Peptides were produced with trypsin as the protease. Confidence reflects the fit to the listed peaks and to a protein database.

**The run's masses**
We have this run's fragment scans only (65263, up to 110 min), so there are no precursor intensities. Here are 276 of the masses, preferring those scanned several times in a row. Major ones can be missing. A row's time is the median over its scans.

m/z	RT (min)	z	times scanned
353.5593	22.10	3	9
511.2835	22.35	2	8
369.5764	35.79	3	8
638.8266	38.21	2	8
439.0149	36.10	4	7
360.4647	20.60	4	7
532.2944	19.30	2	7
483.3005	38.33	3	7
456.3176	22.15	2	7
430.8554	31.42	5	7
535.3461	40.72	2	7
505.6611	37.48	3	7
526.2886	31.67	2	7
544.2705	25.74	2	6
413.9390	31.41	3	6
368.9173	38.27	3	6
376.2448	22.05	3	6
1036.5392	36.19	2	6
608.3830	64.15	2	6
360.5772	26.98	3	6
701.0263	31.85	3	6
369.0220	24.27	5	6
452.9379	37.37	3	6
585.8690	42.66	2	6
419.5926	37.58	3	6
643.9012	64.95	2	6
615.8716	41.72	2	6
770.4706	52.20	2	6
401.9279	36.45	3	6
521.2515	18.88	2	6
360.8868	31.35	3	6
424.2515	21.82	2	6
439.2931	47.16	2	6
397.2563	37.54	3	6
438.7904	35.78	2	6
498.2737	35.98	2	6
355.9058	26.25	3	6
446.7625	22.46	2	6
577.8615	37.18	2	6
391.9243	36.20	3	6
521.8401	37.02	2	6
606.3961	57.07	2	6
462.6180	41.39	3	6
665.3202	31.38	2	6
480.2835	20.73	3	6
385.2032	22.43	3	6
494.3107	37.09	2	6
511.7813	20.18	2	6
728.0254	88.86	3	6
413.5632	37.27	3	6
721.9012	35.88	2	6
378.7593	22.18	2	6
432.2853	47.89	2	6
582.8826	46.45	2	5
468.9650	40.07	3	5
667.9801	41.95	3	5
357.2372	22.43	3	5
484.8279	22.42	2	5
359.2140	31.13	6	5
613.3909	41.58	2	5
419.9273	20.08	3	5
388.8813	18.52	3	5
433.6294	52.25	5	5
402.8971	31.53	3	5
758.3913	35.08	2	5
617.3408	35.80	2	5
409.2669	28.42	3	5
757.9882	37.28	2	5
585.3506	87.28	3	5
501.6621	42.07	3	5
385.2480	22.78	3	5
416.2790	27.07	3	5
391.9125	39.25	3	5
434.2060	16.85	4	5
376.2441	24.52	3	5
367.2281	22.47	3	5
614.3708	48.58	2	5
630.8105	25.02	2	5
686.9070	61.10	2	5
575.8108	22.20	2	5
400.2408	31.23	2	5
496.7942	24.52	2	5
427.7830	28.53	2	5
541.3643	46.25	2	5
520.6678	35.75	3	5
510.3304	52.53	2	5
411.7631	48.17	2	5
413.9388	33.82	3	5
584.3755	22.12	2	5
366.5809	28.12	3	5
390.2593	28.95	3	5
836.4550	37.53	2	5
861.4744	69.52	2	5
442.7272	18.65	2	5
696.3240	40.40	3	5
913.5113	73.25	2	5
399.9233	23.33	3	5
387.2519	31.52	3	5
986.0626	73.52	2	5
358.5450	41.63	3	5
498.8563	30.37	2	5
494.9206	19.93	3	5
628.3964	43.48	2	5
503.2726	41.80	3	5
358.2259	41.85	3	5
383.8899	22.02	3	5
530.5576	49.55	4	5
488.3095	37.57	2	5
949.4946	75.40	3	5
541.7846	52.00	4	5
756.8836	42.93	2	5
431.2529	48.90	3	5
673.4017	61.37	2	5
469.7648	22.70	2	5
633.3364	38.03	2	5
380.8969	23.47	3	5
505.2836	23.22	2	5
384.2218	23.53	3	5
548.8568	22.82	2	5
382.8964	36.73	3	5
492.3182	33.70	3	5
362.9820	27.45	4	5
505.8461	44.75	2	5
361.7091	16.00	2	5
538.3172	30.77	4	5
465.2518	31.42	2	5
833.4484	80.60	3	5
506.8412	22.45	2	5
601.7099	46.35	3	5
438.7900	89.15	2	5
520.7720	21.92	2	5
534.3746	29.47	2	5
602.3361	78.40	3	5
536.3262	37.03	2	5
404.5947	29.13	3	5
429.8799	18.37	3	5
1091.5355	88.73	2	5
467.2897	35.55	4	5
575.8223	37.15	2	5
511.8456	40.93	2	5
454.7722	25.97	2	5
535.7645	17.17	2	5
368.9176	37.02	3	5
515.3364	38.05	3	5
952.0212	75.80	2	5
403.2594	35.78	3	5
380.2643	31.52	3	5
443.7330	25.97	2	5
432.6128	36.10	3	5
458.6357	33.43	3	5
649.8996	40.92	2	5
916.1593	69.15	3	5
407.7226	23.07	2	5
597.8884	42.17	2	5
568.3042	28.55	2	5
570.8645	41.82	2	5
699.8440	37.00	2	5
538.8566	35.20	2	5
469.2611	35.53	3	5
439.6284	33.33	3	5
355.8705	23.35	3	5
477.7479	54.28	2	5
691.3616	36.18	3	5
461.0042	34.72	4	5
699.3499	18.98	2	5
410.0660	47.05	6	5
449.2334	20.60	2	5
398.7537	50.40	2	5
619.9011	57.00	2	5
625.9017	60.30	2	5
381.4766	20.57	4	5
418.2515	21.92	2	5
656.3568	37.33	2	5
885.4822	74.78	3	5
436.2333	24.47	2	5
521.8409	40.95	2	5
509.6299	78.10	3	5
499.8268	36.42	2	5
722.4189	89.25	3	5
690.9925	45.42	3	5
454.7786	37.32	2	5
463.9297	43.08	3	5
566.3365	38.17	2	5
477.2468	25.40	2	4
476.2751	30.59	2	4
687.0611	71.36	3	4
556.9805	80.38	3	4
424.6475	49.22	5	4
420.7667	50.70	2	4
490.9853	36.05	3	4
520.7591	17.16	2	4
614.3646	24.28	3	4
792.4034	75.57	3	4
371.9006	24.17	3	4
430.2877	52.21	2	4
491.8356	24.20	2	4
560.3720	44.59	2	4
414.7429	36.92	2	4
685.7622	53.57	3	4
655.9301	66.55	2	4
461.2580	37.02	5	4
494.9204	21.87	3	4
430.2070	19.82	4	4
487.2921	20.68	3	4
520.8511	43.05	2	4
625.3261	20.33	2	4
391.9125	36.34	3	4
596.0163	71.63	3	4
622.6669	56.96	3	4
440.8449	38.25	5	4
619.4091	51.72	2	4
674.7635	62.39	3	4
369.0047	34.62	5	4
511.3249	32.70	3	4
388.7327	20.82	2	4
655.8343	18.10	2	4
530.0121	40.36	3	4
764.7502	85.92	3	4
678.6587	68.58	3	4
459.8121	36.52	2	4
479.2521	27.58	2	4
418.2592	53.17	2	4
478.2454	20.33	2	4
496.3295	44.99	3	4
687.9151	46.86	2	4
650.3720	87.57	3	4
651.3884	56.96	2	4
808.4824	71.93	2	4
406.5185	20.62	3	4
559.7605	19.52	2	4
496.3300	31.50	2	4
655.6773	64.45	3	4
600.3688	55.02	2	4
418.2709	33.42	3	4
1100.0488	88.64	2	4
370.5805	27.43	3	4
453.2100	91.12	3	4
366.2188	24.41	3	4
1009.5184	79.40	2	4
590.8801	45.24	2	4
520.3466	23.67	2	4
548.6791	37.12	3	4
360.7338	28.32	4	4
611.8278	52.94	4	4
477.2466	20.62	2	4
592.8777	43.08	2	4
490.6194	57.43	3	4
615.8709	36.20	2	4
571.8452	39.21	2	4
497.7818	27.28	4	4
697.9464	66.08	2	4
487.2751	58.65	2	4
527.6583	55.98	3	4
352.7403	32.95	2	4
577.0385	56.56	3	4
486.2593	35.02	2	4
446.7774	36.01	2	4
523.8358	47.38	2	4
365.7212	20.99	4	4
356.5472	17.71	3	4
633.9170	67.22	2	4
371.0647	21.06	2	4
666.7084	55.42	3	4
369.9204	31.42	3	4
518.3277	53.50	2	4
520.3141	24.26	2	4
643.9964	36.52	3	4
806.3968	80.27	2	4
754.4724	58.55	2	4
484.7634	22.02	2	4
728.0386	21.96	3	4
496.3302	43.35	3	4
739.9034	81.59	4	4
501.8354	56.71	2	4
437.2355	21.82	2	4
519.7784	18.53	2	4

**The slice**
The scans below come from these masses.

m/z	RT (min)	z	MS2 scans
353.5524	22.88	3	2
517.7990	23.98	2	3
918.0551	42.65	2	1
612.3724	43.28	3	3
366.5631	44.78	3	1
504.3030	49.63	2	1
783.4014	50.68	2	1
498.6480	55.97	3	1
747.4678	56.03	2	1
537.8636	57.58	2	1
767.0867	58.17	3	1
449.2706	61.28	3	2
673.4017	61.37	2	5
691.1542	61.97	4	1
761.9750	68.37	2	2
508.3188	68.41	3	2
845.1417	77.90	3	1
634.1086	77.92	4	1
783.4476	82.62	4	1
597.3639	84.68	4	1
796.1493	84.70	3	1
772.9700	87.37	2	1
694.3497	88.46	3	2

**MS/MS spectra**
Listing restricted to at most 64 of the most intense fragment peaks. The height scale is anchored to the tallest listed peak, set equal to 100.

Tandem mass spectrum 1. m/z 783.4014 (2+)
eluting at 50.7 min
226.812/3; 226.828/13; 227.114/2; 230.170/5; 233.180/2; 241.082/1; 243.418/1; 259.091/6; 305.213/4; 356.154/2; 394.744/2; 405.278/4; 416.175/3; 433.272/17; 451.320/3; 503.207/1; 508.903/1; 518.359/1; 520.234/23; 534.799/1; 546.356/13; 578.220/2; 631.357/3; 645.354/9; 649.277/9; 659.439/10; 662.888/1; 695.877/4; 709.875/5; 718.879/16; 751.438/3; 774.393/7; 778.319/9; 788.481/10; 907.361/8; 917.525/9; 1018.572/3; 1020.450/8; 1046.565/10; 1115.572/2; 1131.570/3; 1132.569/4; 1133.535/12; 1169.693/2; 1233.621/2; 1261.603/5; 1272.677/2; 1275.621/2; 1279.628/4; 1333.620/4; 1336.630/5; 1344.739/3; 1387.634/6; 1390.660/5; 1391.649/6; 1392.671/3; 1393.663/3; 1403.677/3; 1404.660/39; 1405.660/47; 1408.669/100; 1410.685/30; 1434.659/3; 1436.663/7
Putative peptide: (+304.21)-QLLEEESREQ(+0.98)
Confidence in the match: 0.99
Peak annotations:
520.234 y4
433.272 b1
546.356 b2
1133.535 y9
788.481 b4
659.439 b3
1046.565 b6
778.319 y6
645.354 b8^2+
649.277 y5
917.525 b5
907.361 y7
1020.450 y8
774.393 p-18^2+
259.091 y2-18
709.875 b9^2+
405.278 a1
305.213 intact tag
416.175 y3-17
1018.572 a6
1272.677 b8-17
503.207 y4-17
518.359 a2

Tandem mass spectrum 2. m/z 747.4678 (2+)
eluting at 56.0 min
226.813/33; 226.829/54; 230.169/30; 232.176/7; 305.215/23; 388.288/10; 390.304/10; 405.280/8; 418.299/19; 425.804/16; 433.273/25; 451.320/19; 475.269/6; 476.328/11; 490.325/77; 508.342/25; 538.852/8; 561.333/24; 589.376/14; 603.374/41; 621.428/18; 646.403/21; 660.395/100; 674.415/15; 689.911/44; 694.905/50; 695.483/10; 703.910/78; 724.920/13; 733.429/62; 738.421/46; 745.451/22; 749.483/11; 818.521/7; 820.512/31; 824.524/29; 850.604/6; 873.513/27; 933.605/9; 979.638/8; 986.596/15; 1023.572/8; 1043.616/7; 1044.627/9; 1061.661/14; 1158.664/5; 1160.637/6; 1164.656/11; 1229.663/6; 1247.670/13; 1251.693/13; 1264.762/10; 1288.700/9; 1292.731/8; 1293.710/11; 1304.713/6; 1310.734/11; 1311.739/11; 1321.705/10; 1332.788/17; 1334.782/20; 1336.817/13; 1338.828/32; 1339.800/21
Putative peptide: (+304.21)-QQLAQLGK(+304.21)
Confidence in the match: 0.99
Peak annotations:
820.512 y5
873.513 b5
508.342 y2
433.273 b1
561.333 b2
305.215 intact tag
745.451 b4
451.320 y1
621.428 y3
674.415 b3
986.596 b6
1061.661 y7
749.483 y4
1044.627 y7-17
933.605 y6
405.280 a1
1043.616 b7

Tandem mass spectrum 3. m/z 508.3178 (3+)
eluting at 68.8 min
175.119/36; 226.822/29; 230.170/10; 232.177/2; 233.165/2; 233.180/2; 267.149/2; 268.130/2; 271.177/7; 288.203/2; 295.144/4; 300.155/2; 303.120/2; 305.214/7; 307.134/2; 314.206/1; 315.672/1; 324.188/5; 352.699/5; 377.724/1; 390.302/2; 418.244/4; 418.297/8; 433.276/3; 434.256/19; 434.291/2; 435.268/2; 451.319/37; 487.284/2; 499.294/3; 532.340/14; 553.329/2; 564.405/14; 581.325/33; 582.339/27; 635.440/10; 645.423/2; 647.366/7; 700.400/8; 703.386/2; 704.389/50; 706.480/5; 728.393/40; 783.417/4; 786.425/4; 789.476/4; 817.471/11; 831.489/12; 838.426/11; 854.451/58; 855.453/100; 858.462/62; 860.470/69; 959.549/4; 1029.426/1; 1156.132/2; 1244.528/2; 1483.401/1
Putative peptide: (+304.21)-INDGLAAIK(+304.21)
Confidence in the match: 0.99
Peak annotations:
704.389 b4
451.319 y1
532.340 b2
564.405 y2
817.471 b5
635.440 y3
418.297 b1
305.214 intact tag
647.366 b3
706.480 y4
789.476 a5
959.549 b7
434.291 y1-17
390.302 a1
553.329 y8^2+

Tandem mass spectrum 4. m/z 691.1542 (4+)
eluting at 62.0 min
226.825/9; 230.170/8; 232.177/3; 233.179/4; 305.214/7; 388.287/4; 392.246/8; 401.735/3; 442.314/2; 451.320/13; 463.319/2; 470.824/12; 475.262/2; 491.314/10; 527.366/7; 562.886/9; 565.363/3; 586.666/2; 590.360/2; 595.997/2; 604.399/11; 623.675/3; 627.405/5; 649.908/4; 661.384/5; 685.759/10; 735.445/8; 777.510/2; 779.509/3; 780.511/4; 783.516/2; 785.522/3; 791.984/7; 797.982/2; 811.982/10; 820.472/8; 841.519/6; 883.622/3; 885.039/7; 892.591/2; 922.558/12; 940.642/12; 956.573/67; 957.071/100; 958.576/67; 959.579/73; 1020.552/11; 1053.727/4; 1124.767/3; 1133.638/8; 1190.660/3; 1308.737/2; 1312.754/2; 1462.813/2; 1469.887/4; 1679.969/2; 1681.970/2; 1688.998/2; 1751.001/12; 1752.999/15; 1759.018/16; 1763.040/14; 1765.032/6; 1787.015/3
Putative peptide: no reliable match
Several fragments fit a peptide of similar m/z: (+304.21)-SVLSEEALGK(+304.21)K(+304.21) (3+), giving y1 451.320, b2 491.314, b3 604.399, b5 820.472, y2 883.622, y3 940.642, b7 1020.552, y4 1053.727, y5 1124.767, b8 1133.638, b9 1190.660, y8 1469.887

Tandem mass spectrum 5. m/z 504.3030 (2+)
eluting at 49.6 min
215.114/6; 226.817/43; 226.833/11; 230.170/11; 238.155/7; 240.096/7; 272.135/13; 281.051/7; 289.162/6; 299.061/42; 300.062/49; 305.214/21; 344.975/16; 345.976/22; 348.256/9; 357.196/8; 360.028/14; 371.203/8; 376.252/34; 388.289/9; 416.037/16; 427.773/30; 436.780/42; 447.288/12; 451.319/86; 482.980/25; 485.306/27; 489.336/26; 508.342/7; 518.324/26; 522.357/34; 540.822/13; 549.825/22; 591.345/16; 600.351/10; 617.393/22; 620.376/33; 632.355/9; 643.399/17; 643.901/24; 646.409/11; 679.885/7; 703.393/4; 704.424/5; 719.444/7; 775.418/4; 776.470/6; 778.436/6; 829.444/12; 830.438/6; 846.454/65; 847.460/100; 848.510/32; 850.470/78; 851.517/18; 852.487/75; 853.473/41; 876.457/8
Putative peptide: (+304.21)-ALMVGGR
Confidence in the match: 0.90
Peak annotations:
376.252 b1
620.376 b3
489.336 b2
305.214 intact tag
272.135 y3-17
632.355 y6
348.256 a1
371.203 y4-17
719.444 b4
215.114 y2-17
289.162 y3
776.470 b5

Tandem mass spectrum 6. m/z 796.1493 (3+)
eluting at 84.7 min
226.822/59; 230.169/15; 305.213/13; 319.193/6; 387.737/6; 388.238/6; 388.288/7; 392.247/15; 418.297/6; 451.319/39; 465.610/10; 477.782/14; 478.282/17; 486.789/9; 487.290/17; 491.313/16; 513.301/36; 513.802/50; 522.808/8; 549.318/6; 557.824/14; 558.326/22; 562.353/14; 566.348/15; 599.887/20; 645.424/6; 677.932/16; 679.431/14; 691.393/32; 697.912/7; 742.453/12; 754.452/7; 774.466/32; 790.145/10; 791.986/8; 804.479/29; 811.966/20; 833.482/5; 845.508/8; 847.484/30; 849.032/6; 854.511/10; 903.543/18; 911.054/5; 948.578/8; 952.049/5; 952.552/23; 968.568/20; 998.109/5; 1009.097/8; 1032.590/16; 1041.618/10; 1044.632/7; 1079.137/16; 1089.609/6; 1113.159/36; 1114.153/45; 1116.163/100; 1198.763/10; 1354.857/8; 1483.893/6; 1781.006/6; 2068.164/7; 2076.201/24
Putative peptide: (+304.21)-SVAELVEGVSK(+304.21)LDK(+304.21)
Confidence in the match: 0.99
Peak annotations:
451.319 y1
691.393 b4
804.479 b5
599.887 y5^2+
968.568 b13^2+
903.543 b6
677.932 y7^2+
1032.590 b7
491.313 b2
566.348 y2
392.247 b1
679.431 y3
562.353 b3
305.213 intact tag
742.453 y8^2+
854.511 b11^2+
1198.763 y5
790.145 p-18^3+
1354.857 y7
791.986 y9^2+
845.508 b11-18^2+
948.578 y12^2+
1089.609 b8
1483.893 y8
549.318 y2-17
911.054 b12^2+
998.109 y13^2+

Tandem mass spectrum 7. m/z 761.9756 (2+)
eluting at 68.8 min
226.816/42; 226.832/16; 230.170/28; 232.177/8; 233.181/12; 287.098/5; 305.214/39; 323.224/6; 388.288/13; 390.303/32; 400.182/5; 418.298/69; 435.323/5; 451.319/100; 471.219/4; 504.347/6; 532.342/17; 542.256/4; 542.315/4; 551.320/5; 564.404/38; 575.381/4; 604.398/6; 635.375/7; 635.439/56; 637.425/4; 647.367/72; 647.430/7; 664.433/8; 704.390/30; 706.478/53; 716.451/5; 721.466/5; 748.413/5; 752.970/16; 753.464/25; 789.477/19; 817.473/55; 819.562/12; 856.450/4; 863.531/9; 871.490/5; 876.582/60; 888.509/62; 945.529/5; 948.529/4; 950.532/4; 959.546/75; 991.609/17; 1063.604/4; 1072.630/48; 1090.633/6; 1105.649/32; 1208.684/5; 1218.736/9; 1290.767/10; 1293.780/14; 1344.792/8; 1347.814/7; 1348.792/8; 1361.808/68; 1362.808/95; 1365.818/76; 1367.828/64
Same neutral mass as scan 3, in a different charge state and at about the same time. Shared peaks include that scan's b3, b4, b5, b7, y1, y2, y3 and y4.
Putative peptide: (+304.21)-INDGLAAIK(+304.21)
Confidence in the match: 0.99
Peak annotations:
451.319 y1
959.546 b7
647.367 b3
418.298 b1
888.509 b6
876.582 y6
635.439 y3
817.473 b5
706.478 y4
1072.630 b8
305.214 intact tag
564.404 y2
1105.649 y8
390.303 a1
704.390 b4
753.464 p-17^2+
789.477 a5
532.342 b2
991.609 y7
752.970 p-18^2+
819.562 y5
504.347 a2
400.182 int NDGL
871.490 b6-17
287.098 int NDG

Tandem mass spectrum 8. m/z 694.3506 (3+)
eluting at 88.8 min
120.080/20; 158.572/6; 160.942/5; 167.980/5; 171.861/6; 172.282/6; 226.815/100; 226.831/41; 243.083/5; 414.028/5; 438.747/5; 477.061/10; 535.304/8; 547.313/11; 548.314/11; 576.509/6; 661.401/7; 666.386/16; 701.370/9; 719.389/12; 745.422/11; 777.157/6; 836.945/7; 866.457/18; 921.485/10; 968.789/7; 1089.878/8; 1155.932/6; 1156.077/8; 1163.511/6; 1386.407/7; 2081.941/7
Putative peptide: (+304.21)-TEPSFFM(+15.99)MELPIYR
Confidence in the match: 0.85
Alternative assignments: something else [0.15]
Peak annotations:
120.080 imm. F
866.457 b5
719.389 b4
548.314 y4
921.485 y7
535.304 b2
661.401 y5

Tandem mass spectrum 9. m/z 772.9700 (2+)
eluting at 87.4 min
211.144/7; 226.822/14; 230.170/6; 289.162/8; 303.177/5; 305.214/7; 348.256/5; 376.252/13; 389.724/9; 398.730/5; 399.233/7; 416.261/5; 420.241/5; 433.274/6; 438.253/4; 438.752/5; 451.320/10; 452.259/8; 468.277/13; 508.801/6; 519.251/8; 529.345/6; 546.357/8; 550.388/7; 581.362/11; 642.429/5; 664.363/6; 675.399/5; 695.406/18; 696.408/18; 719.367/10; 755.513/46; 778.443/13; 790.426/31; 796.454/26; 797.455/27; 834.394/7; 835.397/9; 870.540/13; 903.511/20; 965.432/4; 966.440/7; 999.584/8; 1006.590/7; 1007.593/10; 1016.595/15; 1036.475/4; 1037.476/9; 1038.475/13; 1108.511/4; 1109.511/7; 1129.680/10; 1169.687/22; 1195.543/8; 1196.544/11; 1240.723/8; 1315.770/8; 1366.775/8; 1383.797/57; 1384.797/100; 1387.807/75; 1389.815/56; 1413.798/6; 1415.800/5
Putative peptide: (+304.21)-AGIEDIILIAGR
Confidence in the match: 0.99
Peak annotations:
755.513 y7
790.426 b5
1169.687 y11
903.511 b6
1016.595 b7
376.252 b1
870.540 y8
1129.680 b8
546.357 b3
999.584 y9
305.214 intact tag
399.233 y4-17
433.274 b2
529.345 y5
675.399 b4
303.177 y3
642.429 y6
348.256 a1
416.261 y4
Further peaks fit a co-eluting peptide: (+304.21)-YLNTPIISAAMDTVTENR (3+), giving y2 289.162, y4 519.251, b2 581.362, b3 695.406, y6 719.367, b4 796.454, y7 834.394, y8 965.432, b6 1006.590, y9 1036.475

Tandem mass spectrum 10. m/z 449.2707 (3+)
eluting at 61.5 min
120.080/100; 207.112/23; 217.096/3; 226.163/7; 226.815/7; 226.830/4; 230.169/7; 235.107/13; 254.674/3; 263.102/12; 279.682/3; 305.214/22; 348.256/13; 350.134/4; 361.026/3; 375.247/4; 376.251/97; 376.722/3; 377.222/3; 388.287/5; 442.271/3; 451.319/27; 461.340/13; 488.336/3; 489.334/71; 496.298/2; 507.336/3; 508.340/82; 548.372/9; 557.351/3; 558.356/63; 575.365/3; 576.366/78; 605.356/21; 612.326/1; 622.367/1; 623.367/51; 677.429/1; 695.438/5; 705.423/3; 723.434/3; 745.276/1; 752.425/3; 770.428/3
Putative peptide: (+304.21)-AISFDGK(+304.21)
Confidence in the match: 0.99
Peak annotations:
120.080 imm. F
376.251 b1
508.340 y2
576.366 b3
489.334 b2
558.356 b3-18
623.367 y3
451.319 y1
207.112 int SF-28
305.214 intact tag
605.356 y3-18
348.256 a1
461.340 a2
235.107 int SF
263.102 int FD
548.372 a3
226.163 y1^2+
695.438 a4
350.134 int SFD
770.428 y4
254.674 y2^2+
723.434 b4
217.096 int SF-18
705.423 b4-18
752.425 y4-18

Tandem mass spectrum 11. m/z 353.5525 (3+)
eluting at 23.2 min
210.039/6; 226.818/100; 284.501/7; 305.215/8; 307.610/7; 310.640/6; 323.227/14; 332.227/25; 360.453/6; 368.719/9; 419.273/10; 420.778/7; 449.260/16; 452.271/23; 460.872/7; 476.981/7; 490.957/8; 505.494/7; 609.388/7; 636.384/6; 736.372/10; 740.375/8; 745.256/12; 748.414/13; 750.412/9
Putative peptide: no peptide assigned

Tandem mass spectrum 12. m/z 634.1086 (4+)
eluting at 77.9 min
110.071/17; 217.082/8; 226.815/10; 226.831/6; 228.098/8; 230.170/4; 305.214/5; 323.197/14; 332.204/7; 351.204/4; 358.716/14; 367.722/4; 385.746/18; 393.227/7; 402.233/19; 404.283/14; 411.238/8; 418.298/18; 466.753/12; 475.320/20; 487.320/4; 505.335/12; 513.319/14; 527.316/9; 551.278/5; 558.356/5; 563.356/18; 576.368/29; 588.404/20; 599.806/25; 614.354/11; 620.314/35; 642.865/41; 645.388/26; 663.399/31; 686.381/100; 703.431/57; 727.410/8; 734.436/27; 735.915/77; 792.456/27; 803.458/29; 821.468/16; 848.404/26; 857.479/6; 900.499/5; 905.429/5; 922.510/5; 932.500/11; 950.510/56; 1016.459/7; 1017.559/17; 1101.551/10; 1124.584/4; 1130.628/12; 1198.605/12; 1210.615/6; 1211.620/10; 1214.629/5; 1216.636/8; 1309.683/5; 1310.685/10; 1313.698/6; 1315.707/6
Putative peptide: (+304.21)-ISASASEIVSGTLQDYK(+304.21)R
Confidence in the match: 0.99
Peak annotations:
686.381 y9^2+
735.915 y10^2+
950.510 b7
642.865 y8^2+
663.399 b4
576.368 b3
803.458 b6-18
734.436 b5
792.456 y11^2+
645.388 b4-18
418.298 b1
385.746 y3^2+
821.468 b6
505.335 b2
932.500 b7-18
614.354 y7^2+
217.082 int SE
305.214 intact tag
558.356 b3-18
922.510 a7
900.499 y13^2+
487.320 b2-18

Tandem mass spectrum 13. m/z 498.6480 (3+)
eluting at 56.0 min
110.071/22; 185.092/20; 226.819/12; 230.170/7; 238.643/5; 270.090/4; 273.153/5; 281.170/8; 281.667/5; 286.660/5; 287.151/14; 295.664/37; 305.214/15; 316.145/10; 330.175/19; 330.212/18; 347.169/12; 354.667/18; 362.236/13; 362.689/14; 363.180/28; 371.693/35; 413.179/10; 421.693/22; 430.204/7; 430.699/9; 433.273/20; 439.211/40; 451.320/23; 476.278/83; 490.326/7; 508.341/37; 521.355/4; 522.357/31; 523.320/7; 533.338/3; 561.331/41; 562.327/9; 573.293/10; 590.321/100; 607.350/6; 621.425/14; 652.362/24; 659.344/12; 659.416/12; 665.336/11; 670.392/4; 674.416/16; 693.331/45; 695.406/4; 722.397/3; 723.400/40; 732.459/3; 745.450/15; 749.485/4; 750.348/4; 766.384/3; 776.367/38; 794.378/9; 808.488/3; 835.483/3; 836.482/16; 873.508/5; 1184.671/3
Same neutral mass as scan 2, in a different charge state and at about the same time. The peaks in common include that scan's b2, b3, b4, b5, y1, y2, y3 and y4.
Putative peptide: (+304.21)-QQLAQLGK(+304.21)
Confidence in the match: 0.99
Peak annotations:
561.331 b2
508.341 y2
451.320 y1
433.273 b1
674.416 b3
305.214 intact tag
745.450 b4
621.425 y3
873.508 b5
749.485 y4
533.338 a2
732.459 y4-17
Further peaks fit a co-eluting peptide: (+304.21)-FAEAIHAK(+304.21) (3+), giving y2 522.357, b2 523.320, b3 652.362, y3 659.416, b4 723.400, b5 836.482

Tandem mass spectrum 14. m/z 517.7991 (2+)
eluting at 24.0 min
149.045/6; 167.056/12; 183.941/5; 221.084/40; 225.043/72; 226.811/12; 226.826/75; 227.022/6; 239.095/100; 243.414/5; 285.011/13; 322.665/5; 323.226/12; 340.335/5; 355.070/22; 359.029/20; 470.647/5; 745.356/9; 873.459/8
Putative peptide: not identified

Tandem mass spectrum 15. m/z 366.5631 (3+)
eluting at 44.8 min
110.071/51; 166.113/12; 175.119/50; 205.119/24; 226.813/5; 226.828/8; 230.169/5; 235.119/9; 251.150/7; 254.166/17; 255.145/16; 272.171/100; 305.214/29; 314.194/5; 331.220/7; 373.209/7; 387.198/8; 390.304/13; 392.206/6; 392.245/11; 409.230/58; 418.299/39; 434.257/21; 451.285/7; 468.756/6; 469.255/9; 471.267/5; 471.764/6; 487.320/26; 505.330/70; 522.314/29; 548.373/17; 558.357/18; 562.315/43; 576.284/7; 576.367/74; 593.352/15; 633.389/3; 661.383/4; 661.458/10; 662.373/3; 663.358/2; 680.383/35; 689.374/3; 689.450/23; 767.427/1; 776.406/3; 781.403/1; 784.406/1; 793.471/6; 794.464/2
Putative peptide: (+304.21)-LSALHPR
Confidence in the match: 0.99
Peak annotations:
272.171 y2
576.367 b3
505.330 b2
409.230 y3
110.071 imm. H
175.119 y1
418.299 b1
680.383 y6
305.214 intact tag
522.314 y4
487.320 b2-18
205.119 y3^2+
689.450 b4
558.357 b3-18
548.373 a3
255.145 y2-17
593.352 y5
390.304 a1
661.458 a4
235.119 int HP
251.150 int LH
392.206 y3-17
662.373 y6-18
663.358 y6-17

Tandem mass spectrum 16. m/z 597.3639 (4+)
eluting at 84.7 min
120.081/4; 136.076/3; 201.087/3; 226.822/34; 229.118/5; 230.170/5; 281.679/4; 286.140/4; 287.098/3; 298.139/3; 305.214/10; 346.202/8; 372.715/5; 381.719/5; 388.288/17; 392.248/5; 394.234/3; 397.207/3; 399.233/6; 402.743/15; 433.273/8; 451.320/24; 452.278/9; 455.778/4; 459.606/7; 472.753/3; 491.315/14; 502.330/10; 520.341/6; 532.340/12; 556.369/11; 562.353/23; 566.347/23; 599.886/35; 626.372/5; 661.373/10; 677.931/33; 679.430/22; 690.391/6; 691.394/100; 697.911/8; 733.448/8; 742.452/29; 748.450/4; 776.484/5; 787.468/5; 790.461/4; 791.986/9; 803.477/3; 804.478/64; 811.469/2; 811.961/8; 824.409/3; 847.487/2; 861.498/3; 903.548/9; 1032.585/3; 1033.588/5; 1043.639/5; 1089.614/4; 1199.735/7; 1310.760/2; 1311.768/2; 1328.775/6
The same neutral mass as scan 6, at another charge and at about the same time. Recurring here: that scan's b8, y1, y2, y3, y5^2+, y7^2+, y8^2+ and y9^2+.
Putative peptide: (+304.21)-SVAELVEGVSK(+304.21)LDK(+304.21)
Confidence in the match: 0.99
Peak annotations:
691.394 b4
804.478 b5
599.886 y5^2+
677.931 y7^2+
742.452 y8^2+
451.320 y1
566.347 y2
562.353 b3
679.430 y3
491.315 b2
556.369 y4^2+
305.214 intact tag
502.330 int SK(+304.21)-18
903.548 b6
791.986 y9^2+
733.448 y8-18^2+
520.341 int SK(+304.21)
229.118 int VE
776.484 a5
392.248 b1
286.140 int VEG
1089.614 b8
748.450 int SK(+304.21)LD
201.087 int AE
1032.585 b7

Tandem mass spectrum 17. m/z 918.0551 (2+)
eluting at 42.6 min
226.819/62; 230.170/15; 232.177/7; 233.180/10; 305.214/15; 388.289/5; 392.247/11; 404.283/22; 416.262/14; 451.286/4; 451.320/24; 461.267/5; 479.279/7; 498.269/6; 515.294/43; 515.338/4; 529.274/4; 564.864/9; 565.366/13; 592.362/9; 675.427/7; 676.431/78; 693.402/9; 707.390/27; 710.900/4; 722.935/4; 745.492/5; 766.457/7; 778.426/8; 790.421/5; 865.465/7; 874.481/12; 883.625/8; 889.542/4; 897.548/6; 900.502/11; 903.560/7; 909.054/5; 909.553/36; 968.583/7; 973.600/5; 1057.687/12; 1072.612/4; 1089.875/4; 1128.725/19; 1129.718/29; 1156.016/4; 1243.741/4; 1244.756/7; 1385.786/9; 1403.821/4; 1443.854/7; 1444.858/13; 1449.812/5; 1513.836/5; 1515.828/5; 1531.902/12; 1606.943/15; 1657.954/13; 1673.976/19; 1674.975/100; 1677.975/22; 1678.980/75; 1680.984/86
Putative peptide: (+304.21)-SSLDASSK(+304.21)K(+304.21)
Confidence in the match: 0.99
Peak annotations:
707.390 b4
451.320 y1
1128.725 y5
305.214 intact tag
1057.687 y4
392.247 b1
592.362 b3
564.864 y5^2+
778.426 b5
883.625 y2
1443.854 y8
865.465 b6
479.279 b2
909.054 p-18^2+
461.267 b2-18
451.286 a2
1243.741 y6

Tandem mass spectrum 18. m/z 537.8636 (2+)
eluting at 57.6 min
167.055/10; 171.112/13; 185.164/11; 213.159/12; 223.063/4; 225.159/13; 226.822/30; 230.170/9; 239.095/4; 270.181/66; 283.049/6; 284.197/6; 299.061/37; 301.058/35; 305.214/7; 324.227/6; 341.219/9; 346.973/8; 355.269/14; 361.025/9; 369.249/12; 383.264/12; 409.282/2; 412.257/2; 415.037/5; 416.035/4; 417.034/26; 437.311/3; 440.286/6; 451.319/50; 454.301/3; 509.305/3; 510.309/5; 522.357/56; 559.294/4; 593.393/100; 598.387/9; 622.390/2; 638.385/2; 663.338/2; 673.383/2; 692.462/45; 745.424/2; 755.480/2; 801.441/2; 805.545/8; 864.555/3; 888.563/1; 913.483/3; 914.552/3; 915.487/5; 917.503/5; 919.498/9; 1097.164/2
Putative peptide: IGVLVAAK(+304.21)
Confidence in the match: 0.99
Peak annotations:
593.393 y3
270.181 b3
522.357 y2
451.319 y1
692.462 y4
355.269 a4
171.112 b2
383.264 b4
213.159 int VL
369.249 int GVLV
185.164 int VL-28
805.545 y5
305.214 intact tag
284.197 int LVA

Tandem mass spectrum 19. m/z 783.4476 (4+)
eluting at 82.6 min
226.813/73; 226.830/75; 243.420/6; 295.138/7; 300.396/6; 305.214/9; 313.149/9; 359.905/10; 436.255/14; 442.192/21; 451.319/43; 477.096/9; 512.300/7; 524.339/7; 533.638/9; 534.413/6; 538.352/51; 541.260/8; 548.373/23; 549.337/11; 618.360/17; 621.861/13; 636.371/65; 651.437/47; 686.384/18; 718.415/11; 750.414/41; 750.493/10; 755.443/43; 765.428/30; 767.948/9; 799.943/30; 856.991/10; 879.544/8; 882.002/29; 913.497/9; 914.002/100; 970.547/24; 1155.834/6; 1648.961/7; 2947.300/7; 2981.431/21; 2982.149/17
Putative peptide: (+304.21)-K(+304.21)INMM(+15.99)EQVLDIPSQEVISK(+304.21)
Confidence in the match: 0.55
Alternative assignments: (+304.21)-K(+304.21)INM(+15.99)MEQVLDIPSQEVISK(+304.21) [0.45]
Peak annotations (top candidate):
914.002 b10^2+
538.352 y2
651.437 y3
451.319 y1
750.414 b7^2+
799.943 b8^2+
970.547 b11^2+
442.192 int PSQE
686.384 b6^2+
621.861 b5^2+
750.493 y4
305.214 intact tag
313.149 int PSQ
541.260 int PSQEV
879.544 y5
295.138 int PSQ-18

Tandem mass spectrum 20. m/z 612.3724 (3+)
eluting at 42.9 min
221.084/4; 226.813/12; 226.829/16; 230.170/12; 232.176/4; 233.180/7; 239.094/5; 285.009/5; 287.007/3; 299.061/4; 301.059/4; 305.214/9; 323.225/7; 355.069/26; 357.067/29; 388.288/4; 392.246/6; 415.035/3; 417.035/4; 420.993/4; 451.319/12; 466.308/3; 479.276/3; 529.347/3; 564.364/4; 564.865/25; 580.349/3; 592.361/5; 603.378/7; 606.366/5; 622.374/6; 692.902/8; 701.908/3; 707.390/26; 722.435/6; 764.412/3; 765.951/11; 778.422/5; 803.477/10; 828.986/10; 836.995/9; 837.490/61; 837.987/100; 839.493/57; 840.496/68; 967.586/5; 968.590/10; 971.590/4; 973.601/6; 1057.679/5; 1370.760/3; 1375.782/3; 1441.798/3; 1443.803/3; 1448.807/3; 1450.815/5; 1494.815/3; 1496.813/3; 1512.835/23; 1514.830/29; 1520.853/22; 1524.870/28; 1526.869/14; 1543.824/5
The same neutral mass as scan 17, in a different charge state and at about the same time. Shared peaks include scan 17's b1, b2, b3, b4, b5, y1, y4 and y5^2+.
Putative peptide: (+304.21)-SSLDASSK(+304.21)K(+304.21)
Confidence in the match: 0.90
Peak annotations:
707.390 b4
564.865 y5^2+
451.319 y1
305.214 intact tag
692.902 b8^2+
722.435 y8^2+
622.374 y6^2+
392.246 b1
592.361 b3
606.366 p-18^3+
1057.679 y4
778.422 b5
564.364 a3
479.276 b2
529.347 y4^2+

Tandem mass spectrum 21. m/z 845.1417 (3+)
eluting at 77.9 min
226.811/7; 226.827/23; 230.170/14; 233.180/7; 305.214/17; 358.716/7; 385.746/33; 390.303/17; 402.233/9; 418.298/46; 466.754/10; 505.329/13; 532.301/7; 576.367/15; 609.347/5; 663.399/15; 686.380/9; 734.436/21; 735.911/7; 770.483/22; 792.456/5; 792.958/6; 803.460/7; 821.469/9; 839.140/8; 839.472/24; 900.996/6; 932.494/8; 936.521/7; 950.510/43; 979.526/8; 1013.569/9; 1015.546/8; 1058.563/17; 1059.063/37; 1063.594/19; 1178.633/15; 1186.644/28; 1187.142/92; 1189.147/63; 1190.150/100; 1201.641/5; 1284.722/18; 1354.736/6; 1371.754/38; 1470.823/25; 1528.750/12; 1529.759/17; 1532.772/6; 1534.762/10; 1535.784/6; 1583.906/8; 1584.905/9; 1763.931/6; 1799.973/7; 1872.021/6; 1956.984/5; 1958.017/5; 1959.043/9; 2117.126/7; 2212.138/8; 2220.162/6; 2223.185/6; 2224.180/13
The same neutral mass as scan 12, at another charge and at about the same time. Recurring here: scan 12's b4, b5, b6, b7, y3^2+, y9^2+, y10^2+ and y11^2+.
Putative peptide: (+304.21)-ISASASEIVSGTLQDYK(+304.21)R
Confidence in the match: 0.99
Peak annotations:
418.298 b1
950.510 b7
1371.754 y9
1059.063 y17^2+ iso1
385.746 y3^2+
1470.823 y10
839.472 p-17^3+
770.483 y3
734.436 b5
1063.594 b8
1284.722 y8
305.214 intact tag
390.303 a1
1058.563 y17^2+
663.399 b4
576.367 b3
505.329 b2
1584.905 y11 iso1
821.469 b6
1013.569 y5
686.380 y9^2+
979.526 y15^2+
1583.906 y11
839.140 p-18^3+
932.494 b7-18
803.460 b6-18
735.911 y10^2+
1799.973 y13
792.958 y11^2+ iso1
1354.736 y9-17
1763.931 b15
792.456 y11^2+

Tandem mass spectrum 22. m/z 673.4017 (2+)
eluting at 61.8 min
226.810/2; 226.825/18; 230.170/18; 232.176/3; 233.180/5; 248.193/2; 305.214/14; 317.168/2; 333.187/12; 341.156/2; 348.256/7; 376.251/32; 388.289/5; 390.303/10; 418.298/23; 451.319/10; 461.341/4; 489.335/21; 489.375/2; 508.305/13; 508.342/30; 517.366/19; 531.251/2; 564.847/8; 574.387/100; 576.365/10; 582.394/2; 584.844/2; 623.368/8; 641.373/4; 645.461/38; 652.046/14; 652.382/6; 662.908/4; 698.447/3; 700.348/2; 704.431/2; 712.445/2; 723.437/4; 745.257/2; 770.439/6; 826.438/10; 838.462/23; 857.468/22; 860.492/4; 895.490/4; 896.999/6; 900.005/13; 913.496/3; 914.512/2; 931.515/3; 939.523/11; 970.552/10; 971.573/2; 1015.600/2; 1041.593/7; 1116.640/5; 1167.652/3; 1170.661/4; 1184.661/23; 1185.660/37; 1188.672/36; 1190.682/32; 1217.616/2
Same neutral mass as scan 10, in a different charge state and at about the same time. Recurring here: that scan's b1, b2, b3, b4, y1, y2, y3 and y4.
Putative peptide: (+304.21)-AISFDGK(+304.21)
Confidence in the match: 0.99
Peak annotations:
376.251 b1
508.342 y2
838.462 b5
857.468 y5
489.335 b2
305.214 intact tag
970.552 y6
451.319 y1
576.365 b3
623.368 y3
348.256 a1
770.439 y4
895.490 b6
461.341 a2
723.437 b4

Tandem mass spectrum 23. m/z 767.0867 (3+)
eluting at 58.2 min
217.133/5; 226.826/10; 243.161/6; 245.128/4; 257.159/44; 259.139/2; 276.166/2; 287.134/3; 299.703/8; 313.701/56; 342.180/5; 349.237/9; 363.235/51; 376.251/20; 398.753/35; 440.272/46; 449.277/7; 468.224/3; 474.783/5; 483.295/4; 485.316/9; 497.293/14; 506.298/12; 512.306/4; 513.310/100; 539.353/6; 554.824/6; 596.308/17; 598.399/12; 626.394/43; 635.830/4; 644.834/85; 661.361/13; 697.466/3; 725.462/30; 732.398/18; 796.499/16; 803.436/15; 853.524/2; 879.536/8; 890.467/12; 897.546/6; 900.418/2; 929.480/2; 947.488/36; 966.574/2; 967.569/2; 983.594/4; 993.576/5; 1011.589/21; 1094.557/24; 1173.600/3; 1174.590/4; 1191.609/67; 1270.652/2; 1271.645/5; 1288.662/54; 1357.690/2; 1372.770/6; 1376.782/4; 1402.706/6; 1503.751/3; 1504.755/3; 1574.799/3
Putative peptide: (+304.21)-AHIVATNPPFGSAAGTNITR
Confidence in the match: 0.99
Peak annotations:
513.310 b2
644.834 y13^2+
1191.609 y12
313.701 b3^2+
1288.662 y13
363.235 b4^2+
440.272 b6-18^2+
257.159 b2^2+
626.394 b3
947.488 y10
398.753 b5^2+
725.462 b4
1094.557 y11
1011.589 b7
376.251 b1
732.398 y7
596.308 y12^2+
796.499 b5
803.436 y8
497.293 b7-18^2+
661.361 y6
890.467 y9
506.298 b7^2+
598.399 a3
485.316 a2
879.536 b6-18
449.277 b6^2+
554.824 b8^2+
1402.706 y14
897.546 b6
1271.645 y13-17
993.576 b7-18
217.133 int PF-28
342.180 int PPF
1174.590 y12-17
635.830 y13-18^2+
983.594 a7
245.128 int PF
1504.755 y15 iso1
287.134 int ATN
1173.600 y12-18
697.466 a4
1503.751 y15
1574.799 y16
276.166 y2
929.480 y10-18
259.139 y2-17
1270.652 y13-18

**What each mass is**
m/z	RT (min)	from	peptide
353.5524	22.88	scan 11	unknown
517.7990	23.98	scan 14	unknown
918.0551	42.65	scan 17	(+304.21)-SSLDASSK(+304.21)K(+304.21)
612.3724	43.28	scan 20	(+304.21)-SSLDASSK(+304.21)K(+304.21)
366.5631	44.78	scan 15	(+304.21)-LSALHPR
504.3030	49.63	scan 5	(+304.21)-ALMVGGR
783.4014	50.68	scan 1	(+304.21)-QLLEEESREQ(+0.98)
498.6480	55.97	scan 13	(+304.21)-QQLAQLGK(+304.21)
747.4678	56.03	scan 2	(+304.21)-QQLAQLGK(+304.21)
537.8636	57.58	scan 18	IGVLVAAK(+304.21)
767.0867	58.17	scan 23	(+304.21)-AHIVATNPPFGSAAGTNITR
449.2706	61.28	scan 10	(+304.21)-AISFDGK(+304.21)
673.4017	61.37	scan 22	(+304.21)-AISFDGK(+304.21)
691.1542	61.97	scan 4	unknown
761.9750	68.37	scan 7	(+304.21)-INDGLAAIK(+304.21)
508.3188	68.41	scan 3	(+304.21)-INDGLAAIK(+304.21)
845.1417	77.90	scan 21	(+304.21)-ISASASEIVSGTLQDYK(+304.21)R
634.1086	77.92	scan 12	(+304.21)-ISASASEIVSGTLQDYK(+304.21)R
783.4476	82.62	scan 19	(+304.21)-K(+304.21)INMM(+15.99)EQVLDIPSQEVISK(+304.21) (site uncertain)
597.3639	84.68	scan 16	(+304.21)-SVAELVEGVSK(+304.21)LDK(+304.21)
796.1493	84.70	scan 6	(+304.21)-SVAELVEGVSK(+304.21)LDK(+304.21)
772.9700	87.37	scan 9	(+304.21)-AGIEDIILIAGR
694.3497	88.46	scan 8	(+304.21)-TEPSFFM(+15.99)MELPIYR